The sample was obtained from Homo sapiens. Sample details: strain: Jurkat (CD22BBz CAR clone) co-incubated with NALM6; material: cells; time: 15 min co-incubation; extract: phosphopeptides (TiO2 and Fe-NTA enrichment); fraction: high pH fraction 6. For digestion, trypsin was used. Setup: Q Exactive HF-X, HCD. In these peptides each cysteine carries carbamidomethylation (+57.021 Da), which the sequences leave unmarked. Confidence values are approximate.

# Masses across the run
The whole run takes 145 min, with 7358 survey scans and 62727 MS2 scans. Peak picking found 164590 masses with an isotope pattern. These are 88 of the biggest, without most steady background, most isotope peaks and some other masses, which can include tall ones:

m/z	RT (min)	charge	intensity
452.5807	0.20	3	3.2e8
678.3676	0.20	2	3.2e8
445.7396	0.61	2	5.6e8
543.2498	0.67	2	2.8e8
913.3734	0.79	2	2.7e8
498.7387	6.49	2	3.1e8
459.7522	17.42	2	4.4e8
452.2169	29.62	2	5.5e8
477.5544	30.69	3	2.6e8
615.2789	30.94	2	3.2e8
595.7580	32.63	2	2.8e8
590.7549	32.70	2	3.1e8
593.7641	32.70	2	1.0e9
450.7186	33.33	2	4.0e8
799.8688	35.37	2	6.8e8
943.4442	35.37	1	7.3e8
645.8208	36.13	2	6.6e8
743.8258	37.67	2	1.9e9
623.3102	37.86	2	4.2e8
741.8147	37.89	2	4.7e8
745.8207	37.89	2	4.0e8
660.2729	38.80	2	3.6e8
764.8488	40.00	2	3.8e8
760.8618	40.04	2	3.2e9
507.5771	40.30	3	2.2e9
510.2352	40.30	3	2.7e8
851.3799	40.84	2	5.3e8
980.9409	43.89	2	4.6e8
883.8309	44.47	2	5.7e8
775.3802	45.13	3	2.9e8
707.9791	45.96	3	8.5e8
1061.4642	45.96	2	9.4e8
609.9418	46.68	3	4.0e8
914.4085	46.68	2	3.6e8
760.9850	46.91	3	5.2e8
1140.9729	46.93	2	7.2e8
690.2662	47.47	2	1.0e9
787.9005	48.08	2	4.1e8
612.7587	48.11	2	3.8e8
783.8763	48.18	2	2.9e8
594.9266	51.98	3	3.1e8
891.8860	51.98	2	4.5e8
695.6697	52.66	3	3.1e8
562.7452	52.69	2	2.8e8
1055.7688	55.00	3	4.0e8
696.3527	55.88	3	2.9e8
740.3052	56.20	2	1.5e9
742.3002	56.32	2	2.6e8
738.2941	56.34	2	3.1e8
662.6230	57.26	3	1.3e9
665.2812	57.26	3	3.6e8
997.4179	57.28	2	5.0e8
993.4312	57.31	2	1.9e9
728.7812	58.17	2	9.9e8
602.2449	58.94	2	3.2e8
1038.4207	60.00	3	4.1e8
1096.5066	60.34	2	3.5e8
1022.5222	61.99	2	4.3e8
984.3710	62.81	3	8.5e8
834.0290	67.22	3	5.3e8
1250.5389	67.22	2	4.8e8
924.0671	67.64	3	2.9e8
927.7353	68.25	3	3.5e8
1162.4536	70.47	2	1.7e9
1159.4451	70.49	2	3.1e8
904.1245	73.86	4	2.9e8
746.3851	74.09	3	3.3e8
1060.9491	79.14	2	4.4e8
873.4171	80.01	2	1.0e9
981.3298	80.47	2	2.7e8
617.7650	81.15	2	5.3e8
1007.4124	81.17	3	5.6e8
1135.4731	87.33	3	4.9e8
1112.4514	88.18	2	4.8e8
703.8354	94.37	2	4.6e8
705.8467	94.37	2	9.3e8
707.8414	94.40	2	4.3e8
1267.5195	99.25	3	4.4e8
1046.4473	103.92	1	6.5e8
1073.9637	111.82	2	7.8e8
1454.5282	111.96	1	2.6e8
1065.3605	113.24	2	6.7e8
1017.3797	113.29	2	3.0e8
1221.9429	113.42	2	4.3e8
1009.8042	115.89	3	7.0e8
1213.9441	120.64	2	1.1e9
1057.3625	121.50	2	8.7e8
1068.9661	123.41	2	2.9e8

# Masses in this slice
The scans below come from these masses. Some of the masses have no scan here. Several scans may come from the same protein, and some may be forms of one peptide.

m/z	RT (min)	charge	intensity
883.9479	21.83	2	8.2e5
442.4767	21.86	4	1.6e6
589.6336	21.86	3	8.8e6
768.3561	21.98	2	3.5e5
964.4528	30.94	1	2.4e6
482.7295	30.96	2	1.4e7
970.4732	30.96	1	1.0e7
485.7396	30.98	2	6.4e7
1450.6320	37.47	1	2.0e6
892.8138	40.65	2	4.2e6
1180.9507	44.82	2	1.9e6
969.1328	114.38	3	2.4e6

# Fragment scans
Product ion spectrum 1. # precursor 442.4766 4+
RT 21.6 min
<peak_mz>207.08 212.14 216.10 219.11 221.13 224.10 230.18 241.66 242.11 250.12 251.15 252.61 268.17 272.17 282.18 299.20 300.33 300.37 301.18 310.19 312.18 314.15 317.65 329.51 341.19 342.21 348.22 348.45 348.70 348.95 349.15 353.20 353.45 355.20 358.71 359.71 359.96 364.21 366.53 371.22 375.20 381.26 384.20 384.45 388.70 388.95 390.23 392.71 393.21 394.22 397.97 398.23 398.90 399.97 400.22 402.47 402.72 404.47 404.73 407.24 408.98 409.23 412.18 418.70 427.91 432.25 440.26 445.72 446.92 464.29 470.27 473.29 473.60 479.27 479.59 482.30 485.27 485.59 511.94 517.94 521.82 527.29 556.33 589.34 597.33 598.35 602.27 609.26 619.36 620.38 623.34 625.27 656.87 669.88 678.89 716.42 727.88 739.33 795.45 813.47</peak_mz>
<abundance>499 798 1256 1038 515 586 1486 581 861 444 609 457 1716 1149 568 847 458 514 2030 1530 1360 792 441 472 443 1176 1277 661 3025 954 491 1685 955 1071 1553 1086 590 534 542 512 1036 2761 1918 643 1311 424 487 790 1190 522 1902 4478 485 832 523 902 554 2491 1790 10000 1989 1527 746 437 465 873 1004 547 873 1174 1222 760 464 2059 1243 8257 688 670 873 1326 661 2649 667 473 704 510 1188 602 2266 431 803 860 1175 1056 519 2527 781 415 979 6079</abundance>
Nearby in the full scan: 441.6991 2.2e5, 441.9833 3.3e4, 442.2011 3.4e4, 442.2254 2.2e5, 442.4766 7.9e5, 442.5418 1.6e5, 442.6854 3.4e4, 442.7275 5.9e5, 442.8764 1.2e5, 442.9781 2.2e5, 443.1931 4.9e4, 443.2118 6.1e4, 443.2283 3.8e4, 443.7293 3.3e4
Fragment annotation:
407.24	y7^2
482.30	y4
813.47	y7
398.23	y7-H2O^2
381.26	y3
716.42	y6
619.36	y5
301.18	y5-H2O^2
268.17	y2
358.71	y6^2
310.19	y5^2
230.18	int. PK(+4)
517.94	y14^3
388.70	y14^4
348.22	y9^3
216.10	b2
464.29	y4-H2O
795.45	y7-H2O
242.11	int. SPG
727.88	y13^2
485.59	y13^3
556.33	y10-H3PO4^2
521.82	y9^2
251.15	y2-NH3
224.10	int. SPG-H2O
241.66	y4^2
678.89	y13-H3PO4^2
388.95	y14^4 isotope
Leading candidate: QSPGSTS(ph)PK(+4)PPHTLSR(+6)
Assignment confidence: 90%
Could also be: none
Source protein: Ribosomal RNA-processing protein 8 (RRP8, O43159)

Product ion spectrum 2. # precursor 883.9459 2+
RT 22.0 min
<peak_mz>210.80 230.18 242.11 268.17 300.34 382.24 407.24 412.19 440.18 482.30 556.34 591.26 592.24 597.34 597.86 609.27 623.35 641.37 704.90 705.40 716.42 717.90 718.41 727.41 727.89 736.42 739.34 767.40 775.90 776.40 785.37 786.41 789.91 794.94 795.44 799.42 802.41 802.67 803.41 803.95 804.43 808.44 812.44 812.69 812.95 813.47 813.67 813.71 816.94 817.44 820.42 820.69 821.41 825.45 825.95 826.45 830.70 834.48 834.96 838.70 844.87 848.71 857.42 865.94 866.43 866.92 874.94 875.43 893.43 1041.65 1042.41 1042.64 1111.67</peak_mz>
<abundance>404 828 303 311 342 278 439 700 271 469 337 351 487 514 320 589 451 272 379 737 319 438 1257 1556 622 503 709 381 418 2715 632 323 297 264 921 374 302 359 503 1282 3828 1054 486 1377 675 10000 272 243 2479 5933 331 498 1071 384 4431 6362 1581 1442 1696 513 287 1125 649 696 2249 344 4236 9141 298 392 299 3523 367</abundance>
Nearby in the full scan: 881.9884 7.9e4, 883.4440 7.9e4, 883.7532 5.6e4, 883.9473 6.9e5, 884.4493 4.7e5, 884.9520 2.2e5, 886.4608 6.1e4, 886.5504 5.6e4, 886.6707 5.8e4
Fragment annotation:
813.47	y7
875.43	parent-NH3^2
874.94	parent-H2O^2
1042.64	y9
776.40	y14^2
834.96	parent-H3PO4^2
727.41	y14-H3PO4^2
785.37	b15-NH3^2
482.30	y4
1111.67	y10-H3PO4
556.34	y10-H3PO4^2
716.42	y6
268.17	y2
242.11	int. SPG
440.18	b5-NH3
Leading candidate: QSPGSTS(ph)PK(+4)PPHTLSR(+6)
Assignment confidence: 35%
Could also be: none
Source protein: Ribosomal RNA-processing protein 8 (RRP8, O43159), if the peptide is right

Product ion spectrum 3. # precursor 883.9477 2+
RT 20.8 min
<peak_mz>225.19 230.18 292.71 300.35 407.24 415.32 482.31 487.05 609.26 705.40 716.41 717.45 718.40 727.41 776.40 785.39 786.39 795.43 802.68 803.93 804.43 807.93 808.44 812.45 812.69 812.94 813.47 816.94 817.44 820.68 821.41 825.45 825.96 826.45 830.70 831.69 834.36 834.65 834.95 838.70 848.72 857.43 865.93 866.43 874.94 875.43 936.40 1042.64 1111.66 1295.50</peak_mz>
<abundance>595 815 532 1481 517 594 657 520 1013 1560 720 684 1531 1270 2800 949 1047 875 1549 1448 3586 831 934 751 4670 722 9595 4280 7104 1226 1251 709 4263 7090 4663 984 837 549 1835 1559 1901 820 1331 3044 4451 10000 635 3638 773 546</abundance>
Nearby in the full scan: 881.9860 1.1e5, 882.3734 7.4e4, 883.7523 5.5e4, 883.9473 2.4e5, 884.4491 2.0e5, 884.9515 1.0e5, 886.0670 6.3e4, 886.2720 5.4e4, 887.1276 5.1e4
The same neutral mass as scan 1, at another charge. Shared peaks include that scan's y4, y6 and y7.
Fragment annotation:
875.43	parent-NH3^2
813.47	y7
874.94	parent-H2O^2
1042.64	y9
776.40	y14^2
834.95	parent-H3PO4^2
727.41	y14-H3PO4^2
1111.66	y10-H3PO4
716.41	y6
482.31	y4
936.40	b9-H2O
Leading candidate: QSPGSTS(ph)PK(+4)PPHTLSR(+6)
Assignment confidence: 60%
Could also be: none
Source protein: Ribosomal RNA-processing protein 8 (RRP8, O43159), if the peptide is right

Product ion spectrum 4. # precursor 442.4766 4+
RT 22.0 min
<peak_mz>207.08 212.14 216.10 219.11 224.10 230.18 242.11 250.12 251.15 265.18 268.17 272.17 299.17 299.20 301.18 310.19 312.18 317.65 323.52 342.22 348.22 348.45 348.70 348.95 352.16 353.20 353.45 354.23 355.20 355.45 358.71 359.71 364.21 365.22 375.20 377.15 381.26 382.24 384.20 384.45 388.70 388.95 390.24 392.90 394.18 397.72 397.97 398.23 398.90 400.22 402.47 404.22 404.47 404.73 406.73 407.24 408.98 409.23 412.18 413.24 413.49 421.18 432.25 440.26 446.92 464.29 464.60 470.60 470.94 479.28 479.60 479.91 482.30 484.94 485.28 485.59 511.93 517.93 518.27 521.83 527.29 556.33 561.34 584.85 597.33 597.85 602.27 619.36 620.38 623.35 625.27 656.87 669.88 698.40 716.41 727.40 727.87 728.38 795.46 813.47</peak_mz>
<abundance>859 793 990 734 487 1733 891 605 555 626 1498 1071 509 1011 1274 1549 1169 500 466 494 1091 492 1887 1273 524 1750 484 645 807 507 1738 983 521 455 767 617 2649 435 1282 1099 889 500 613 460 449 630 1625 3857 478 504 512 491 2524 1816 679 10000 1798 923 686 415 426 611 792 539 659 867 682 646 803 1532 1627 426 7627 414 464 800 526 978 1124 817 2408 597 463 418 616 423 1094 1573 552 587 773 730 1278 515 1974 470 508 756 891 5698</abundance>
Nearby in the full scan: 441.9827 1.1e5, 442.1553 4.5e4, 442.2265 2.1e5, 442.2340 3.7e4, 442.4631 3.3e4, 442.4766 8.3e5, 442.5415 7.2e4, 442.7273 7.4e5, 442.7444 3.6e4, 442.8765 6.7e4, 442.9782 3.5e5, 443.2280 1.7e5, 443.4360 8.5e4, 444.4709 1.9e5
Same precursor as scan 1 and at about the same time. Shared peaks include scan 1's y7, y7^2, y9^2, y9^3, y13^2, y13^3, y14^3 and y14^4.
Fragment annotation:
407.24	y7^2
482.30	y4
813.47	y7
398.23	y7-H2O^2
381.26	y3
716.41	y6
358.71	y6^2
230.18	int. PK(+4)
619.36	y5
310.19	y5^2
268.17	y2
301.18	y5-H2O^2
518.27	y14^3 isotope
348.22	y9^3
216.10	b2
517.93	y14^3
242.11	int. SPG
795.46	y7-H2O
388.70	y14^4
464.29	y4-H2O
521.83	y9^2
485.59	y13^3
728.38	y13^2 isotope
556.33	y10-H3PO4^2
251.15	y2-NH3
352.16	b4-H2O
698.40	y6-H2O
727.87	y13^2
388.95	y14^4 isotope
224.10	int. SPG-H2O
561.34	int. PK(+4)PPH
Leading candidate: QSPGSTS(ph)PK(+4)PPHTLSR(+6)
Assignment confidence: 90%
Could also be: none
Source protein: Ribosomal RNA-processing protein 8 (RRP8, O43159)

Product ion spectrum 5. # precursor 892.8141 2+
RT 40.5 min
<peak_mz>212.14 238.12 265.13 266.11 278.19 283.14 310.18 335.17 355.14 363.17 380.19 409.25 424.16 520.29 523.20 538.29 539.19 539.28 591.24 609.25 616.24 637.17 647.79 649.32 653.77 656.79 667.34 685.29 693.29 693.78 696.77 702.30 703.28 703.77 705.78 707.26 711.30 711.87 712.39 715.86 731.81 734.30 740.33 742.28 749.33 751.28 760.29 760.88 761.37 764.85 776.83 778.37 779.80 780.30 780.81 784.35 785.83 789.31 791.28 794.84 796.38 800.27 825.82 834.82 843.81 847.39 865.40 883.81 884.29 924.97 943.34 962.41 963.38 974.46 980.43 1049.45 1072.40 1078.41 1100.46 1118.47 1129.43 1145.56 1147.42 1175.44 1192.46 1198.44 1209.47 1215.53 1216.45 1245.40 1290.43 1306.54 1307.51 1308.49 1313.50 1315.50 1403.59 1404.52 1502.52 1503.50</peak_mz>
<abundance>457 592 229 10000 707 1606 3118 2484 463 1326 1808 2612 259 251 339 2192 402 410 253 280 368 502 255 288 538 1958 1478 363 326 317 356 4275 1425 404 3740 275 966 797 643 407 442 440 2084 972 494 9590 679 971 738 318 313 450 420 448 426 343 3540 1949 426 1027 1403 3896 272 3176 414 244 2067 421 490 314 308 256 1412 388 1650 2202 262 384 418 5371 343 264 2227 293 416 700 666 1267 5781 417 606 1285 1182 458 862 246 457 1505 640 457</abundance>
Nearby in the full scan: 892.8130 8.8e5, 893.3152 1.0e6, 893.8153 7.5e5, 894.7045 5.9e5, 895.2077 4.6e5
Fragment annotation:
266.11	b3-NH3
751.28	y12-H3PO4^2
800.27	y12^2
310.18	y2
409.25	y3
1147.42	y9-H3PO4
538.29	y4
865.40	y7-H3PO4
380.19	b4
980.43	y8-H3PO4
283.14	b3
1404.52	y11-H3PO4
667.34	y5
963.38	y7
796.38	y6
363.17	b4-NH3
637.17	int. PPCS(ph)D
355.14	int. PPC
778.37	y6-H2O
780.30	y13-H3PO4^2 isotope
791.28	y12-H2O^2
883.81	parent-H2O^2
779.80	y13-H3PO4^2
1245.40	y9
1078.41	y8
523.20	b5-NH3
649.32	y5-H2O
609.25	b6-H3PO4
520.29	y4-H2O
265.13	b3-H2O
Leading candidate: QGPPCS(ph)DS(ph)EEEVER(+6)
Assignment confidence: 99%
Could also be: none
Source protein: Ribosomal RNA-processing protein 8 (RRP8, O43159)

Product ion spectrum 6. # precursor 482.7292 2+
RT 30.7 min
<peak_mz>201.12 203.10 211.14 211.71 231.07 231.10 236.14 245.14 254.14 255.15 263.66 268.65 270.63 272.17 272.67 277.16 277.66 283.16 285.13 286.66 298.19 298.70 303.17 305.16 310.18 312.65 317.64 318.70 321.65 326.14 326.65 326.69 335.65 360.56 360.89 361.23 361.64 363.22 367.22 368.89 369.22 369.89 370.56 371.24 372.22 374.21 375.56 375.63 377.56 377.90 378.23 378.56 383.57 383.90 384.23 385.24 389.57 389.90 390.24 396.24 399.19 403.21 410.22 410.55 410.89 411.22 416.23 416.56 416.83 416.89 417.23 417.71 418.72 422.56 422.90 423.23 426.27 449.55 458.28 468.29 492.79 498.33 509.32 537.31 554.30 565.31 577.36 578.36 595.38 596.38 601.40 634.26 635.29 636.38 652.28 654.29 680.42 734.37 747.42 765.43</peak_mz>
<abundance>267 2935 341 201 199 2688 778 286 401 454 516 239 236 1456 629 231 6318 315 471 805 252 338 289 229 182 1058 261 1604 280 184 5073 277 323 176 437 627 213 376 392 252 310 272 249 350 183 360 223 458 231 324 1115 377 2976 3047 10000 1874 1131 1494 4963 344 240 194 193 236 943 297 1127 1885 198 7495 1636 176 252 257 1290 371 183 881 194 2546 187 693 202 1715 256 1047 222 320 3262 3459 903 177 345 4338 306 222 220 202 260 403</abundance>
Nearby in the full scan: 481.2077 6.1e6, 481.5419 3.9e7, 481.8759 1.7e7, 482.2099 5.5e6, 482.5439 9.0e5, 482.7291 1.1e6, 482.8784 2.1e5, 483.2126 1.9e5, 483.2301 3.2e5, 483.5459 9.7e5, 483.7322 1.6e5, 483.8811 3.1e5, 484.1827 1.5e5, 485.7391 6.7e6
Fragment annotation:
636.38	y6-H3PO4
203.10	a2
231.10	b2
468.29	y4
537.31	y5-H3PO4
318.70	y6-H3PO4^2
272.17	y2
255.15	y2-NH3
765.43	y7-H3PO4
371.24	y3
635.29	y5
399.19	b4-H3PO4
734.37	y6
Leading candidate: TEVS(ph)PVPR
Assignment confidence: 99%
Could also be: none
Source protein: Ribosomal RNA-processing protein 8 (RRP8, O43159)

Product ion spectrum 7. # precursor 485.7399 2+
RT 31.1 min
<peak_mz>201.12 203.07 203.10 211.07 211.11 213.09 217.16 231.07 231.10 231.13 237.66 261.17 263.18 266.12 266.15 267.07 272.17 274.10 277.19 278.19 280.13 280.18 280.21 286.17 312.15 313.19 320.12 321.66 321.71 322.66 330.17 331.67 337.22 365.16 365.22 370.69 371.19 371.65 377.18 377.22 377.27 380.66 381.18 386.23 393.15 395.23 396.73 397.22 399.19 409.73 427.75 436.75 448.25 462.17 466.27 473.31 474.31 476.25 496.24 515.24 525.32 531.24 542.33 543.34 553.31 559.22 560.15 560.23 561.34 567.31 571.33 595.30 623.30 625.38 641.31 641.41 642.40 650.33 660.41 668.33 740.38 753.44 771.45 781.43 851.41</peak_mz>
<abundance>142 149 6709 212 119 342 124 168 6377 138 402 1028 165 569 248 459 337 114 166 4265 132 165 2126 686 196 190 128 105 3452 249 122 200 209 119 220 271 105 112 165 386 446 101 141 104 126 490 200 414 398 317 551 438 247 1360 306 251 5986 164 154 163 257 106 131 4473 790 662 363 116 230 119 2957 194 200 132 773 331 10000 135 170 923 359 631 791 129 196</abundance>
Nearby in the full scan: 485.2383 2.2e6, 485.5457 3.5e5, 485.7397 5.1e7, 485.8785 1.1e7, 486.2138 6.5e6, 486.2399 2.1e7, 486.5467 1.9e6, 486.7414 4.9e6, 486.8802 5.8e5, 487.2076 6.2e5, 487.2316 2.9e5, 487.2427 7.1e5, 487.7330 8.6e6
Relative to scan 6, this peptide measures about 6.02 Da heavier. Shared peaks include that scan's b2. Moved by the same mass: scan 6's y2 to 278.19, y4 to 474.31, y6 to 740.38.
Fragment annotation:
642.40	y6-H3PO4
203.10	a2
231.10	b2
474.31	y4
543.34	y5-H3PO4
278.19	y2
321.71	y6-H3PO4^2
261.17	y2-NH3
771.45	y7-H3PO4
267.07	int. VS(ph)
436.75	parent-H3PO4^2
237.66	y4^2
399.19	b4-H3PO4
740.38	y6
213.09	b2-H2O
272.17	y5-H3PO4^2
370.69	y6^2
623.30	y5-H2O
312.15	b3-H2O
851.41	y7-H2O
595.30	b6-H3PO4
496.24	b5-H3PO4
330.17	b3
386.23	y7-H3PO4^2
Leading candidate: TEVS(ph)PVPR(+6)
Assignment confidence: 99%
Could also be: none
Source protein: Ribosomal RNA-processing protein 8 (RRP8, O43159)

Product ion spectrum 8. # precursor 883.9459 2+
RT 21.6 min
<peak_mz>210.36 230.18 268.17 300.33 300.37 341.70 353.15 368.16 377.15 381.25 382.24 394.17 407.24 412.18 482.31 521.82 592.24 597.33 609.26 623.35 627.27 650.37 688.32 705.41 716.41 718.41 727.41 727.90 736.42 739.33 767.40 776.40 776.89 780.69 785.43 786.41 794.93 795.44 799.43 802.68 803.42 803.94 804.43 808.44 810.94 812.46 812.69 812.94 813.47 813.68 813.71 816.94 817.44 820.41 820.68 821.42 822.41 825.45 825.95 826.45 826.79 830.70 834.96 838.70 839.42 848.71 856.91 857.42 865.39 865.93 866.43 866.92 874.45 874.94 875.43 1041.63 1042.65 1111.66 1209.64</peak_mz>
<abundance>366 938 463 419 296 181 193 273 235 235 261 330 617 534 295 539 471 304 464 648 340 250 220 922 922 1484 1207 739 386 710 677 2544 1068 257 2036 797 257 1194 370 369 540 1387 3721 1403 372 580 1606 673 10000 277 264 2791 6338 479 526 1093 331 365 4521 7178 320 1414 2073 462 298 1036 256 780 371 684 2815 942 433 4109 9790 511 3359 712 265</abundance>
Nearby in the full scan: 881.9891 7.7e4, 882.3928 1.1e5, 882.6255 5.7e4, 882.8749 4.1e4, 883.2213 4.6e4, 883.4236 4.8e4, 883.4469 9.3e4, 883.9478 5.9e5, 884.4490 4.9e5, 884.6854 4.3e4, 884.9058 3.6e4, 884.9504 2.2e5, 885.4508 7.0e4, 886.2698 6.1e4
The same neutral mass as scan 1, at another charge and at about the same time. Shared peaks include scan 1's y2, y3, y4, y6, y7 and y9^2.
Fragment annotation:
813.47	y7
875.43	parent-NH3^2
874.94	parent-H2O^2
1042.65	y9
776.40	y14^2
834.96	parent-H3PO4^2
727.41	y14-H3PO4^2
795.44	y7-H2O
716.41	y6
1111.66	y10-H3PO4
767.40	y14-H2O^2
521.82	y9^2
268.17	y2
627.27	b7-H3PO4
482.31	y4
1209.64	y10
650.37	y12-H3PO4^2
381.25	y3
353.15	b4-NH3
Leading candidate: QSPGSTS(ph)PK(+4)PPHTLSR(+6)
Assignment confidence: 98%
Could also be: none
Source protein: Ribosomal RNA-processing protein 8 (RRP8, O43159)

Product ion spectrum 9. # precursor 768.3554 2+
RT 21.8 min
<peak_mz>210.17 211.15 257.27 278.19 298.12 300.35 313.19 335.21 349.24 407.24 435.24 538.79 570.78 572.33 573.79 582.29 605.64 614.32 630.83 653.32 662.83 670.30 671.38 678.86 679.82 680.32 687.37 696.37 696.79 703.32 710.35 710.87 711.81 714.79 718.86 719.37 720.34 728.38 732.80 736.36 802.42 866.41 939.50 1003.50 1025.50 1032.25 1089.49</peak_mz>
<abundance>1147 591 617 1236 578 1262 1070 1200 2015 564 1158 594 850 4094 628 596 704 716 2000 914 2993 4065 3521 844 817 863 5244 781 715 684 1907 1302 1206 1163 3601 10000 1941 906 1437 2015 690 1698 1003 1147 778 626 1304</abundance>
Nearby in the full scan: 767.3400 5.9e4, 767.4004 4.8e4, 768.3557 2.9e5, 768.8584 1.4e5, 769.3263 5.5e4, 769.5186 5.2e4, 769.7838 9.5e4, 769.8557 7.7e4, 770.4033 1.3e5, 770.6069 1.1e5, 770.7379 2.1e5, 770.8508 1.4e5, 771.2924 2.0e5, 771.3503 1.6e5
Fragment annotation:
719.37	b6
572.33	y6-H3PO4
662.83	y12-H3PO4^2
349.24	y3
736.36	parent-CH4SO^2
866.41	b7
1089.49	b10-H3PO4
711.81	y12^2
435.24	b4
1003.50	y9-H3PO4
680.32	y12-CH4SO^2 isotope
570.78	y10-H3PO4^2
679.82	y12-CH4SO^2
211.15	b2
407.24	a4
Leading candidate: IPSHHFM(ox)PGS(ph)PTK(+4)
Assignment confidence: 99%
Could also be: none
Source protein: E3 ubiquitin-protein ligase MSL2 (MSL2, Q9HCI7)

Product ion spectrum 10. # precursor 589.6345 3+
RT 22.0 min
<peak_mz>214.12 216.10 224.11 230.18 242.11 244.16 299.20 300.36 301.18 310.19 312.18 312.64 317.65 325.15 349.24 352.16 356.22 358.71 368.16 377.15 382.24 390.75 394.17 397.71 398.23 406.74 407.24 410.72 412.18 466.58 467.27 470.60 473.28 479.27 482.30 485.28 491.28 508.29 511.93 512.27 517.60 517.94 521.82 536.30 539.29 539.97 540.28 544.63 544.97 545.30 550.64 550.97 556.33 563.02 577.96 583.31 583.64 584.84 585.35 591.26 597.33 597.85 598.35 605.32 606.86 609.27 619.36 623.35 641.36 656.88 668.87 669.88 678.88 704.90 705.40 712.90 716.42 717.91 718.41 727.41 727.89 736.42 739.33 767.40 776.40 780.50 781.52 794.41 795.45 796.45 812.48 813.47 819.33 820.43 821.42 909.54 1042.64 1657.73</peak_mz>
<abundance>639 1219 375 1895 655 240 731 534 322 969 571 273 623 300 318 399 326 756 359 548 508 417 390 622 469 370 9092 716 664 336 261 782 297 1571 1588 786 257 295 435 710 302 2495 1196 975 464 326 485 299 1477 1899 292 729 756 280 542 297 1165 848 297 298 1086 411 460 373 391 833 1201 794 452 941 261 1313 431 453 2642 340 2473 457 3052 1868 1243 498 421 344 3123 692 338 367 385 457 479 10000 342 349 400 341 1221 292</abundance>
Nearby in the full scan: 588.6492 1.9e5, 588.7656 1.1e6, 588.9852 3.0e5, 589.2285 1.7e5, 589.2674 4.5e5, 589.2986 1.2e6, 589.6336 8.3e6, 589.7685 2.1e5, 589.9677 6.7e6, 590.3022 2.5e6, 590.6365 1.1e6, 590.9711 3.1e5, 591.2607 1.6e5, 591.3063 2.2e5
Same neutral mass as scan 1, at another charge and at about the same time. Recurring here: that scan's y5, y5^2, y6, y6^2, y7, y7^2, y9^2 and y14^3.
Fragment annotation:
813.47	y7
407.24	y7^2
776.40	y14^2
517.94	y14^3
716.42	y6
230.18	int. PK(+4)
727.41	y14-H3PO4^2
482.30	y4
1042.64	y9
216.10	b2
619.36	y5
521.82	y9^2
583.64	parent-H2O^3
310.19	y5^2
358.71	y6^2
556.33	y10-H3PO4^2
242.11	int. SPG
398.23	y7-H2O^2
796.45	y7-NH3
678.88	y13-H3PO4^2
352.16	b4-H2O
606.86	y11-H3PO4^2
795.45	y7-H2O
224.11	int. SPG-H2O
605.32	y10^2
767.40	y14-H2O^2
301.18	y5-H2O^2
Leading candidate: QSPGSTS(ph)PK(+4)PPHTLSR(+6)
Assignment confidence: 99%
Could also be: none
Source protein: Ribosomal RNA-processing protein 8 (RRP8, O43159)

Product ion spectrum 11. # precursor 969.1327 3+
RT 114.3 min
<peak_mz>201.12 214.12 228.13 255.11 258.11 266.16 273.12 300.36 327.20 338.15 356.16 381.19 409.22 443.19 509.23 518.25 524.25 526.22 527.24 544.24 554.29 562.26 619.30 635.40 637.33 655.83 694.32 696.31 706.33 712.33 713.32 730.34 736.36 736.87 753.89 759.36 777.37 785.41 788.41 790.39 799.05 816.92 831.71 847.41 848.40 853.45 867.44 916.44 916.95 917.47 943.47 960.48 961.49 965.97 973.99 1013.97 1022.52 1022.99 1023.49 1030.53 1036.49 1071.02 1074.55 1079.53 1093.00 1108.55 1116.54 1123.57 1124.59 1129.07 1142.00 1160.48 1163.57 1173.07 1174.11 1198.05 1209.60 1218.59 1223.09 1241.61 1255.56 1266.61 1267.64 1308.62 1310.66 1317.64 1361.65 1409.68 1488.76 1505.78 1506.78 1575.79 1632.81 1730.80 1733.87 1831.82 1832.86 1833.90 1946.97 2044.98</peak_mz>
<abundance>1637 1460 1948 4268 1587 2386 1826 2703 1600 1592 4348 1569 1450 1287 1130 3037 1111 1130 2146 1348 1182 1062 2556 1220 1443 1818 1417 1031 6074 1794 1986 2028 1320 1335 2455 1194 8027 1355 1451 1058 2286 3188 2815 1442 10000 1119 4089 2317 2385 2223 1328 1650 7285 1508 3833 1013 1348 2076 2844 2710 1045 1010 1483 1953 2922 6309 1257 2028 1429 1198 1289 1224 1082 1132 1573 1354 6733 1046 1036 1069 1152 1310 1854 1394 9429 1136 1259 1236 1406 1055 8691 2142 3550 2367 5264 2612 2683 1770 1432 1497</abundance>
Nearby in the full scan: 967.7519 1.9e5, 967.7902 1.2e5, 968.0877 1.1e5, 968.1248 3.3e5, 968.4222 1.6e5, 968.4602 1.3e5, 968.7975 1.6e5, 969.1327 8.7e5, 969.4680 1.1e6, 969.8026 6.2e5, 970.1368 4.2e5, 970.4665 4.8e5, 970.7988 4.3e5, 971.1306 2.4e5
Fragment annotation:
848.40	y8
1310.66	y12
1506.78	y14
777.37	y7
961.49	y9
1209.60	y11
1108.55	y10
706.33	y6
1733.87	y17-H3PO4
356.16	b4-H2O
255.11	b3-H2O
867.44	y17-H3PO4^2
973.99	y19-H3PO4^2
1632.81	y16-H3PO4
816.92	y16-H3PO4^2
518.25	y4
1023.49	y19^2 isotope
1030.53	y20-H3PO4^2
1831.82	y17
619.30	y5
753.89	y14^2
266.16	y2
1730.80	y16
916.44	y17^2
1575.79	y15-H3PO4
1022.99	y19^2
730.34	b8-H2O
1123.57	y22-H3PO4^2
1079.53	y20^2
228.13	int. IN
273.12	b3
655.83	y12^2
201.12	int. VT
327.20	int. VIN
1174.11	y23-H3PO4^2
381.19	y3
965.97	y18^2
2044.98	y19
1074.55	b11
214.12	int. NV
788.41	y15-H3PO4^2
1946.97	y19-H3PO4
1488.76	y14-H2O
1308.62	y25-NH3^2
544.24	b6-H2O
943.47	y9-H2O
1266.61	y24^2
443.19	b5-H2O
1129.07	y21^2
759.36	y7-H2O
1163.57	y22-H2O^2
1223.09	y23^2
1013.97	y19-H2O^2
1071.02	y20-NH3^2
Leading candidate: NASTSTSVINVTGS(ph)PVTTFLAASTHDDK(+4)
Assignment confidence: 99%
Could also be: none
Source protein: E3 ubiquitin-protein ligase MSL2 (MSL2, Q9HCI7)

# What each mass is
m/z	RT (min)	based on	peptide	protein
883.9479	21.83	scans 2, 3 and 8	QSPGSTS(ph)PK(+4)PPHTLSR(+6)	RRP8
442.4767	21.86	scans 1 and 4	QSPGSTS(ph)PK(+4)PPHTLSR(+6)	RRP8
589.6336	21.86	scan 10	QSPGSTS(ph)PK(+4)PPHTLSR(+6)	RRP8
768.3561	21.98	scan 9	IPSHHFM(ox)PGS(ph)PTK(+4)	MSL2
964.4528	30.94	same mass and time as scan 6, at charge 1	TEVS(ph)PVPR	RRP8
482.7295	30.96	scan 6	TEVS(ph)PVPR	RRP8
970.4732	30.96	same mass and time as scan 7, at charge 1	TEVS(ph)PVPR(+6)	RRP8
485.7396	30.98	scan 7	TEVS(ph)PVPR(+6)	RRP8
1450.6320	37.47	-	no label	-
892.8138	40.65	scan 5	QGPPCS(ph)DS(ph)EEEVER(+6)	RRP8
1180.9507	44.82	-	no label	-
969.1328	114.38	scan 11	NASTSTSVINVTGS(ph)PVTTFLAASTHDDK(+4)	MSL2

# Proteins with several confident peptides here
- Scans 1, 4, 5, 6, 7, 8 and 10: 3 peptides of Ribosomal RNA-processing protein 8 (RRP8, O43159). These scans cover residues 99-112, 170-185 and 220-227 of its 456 residues. Scans 2 and 3 may belong here too.
- Scans 9 and 11: 2 peptides of E3 ubiquitin-protein ligase MSL2 (MSL2, Q9HCI7). These scans cover residues 438-450 and 538-565 of its 577 residues.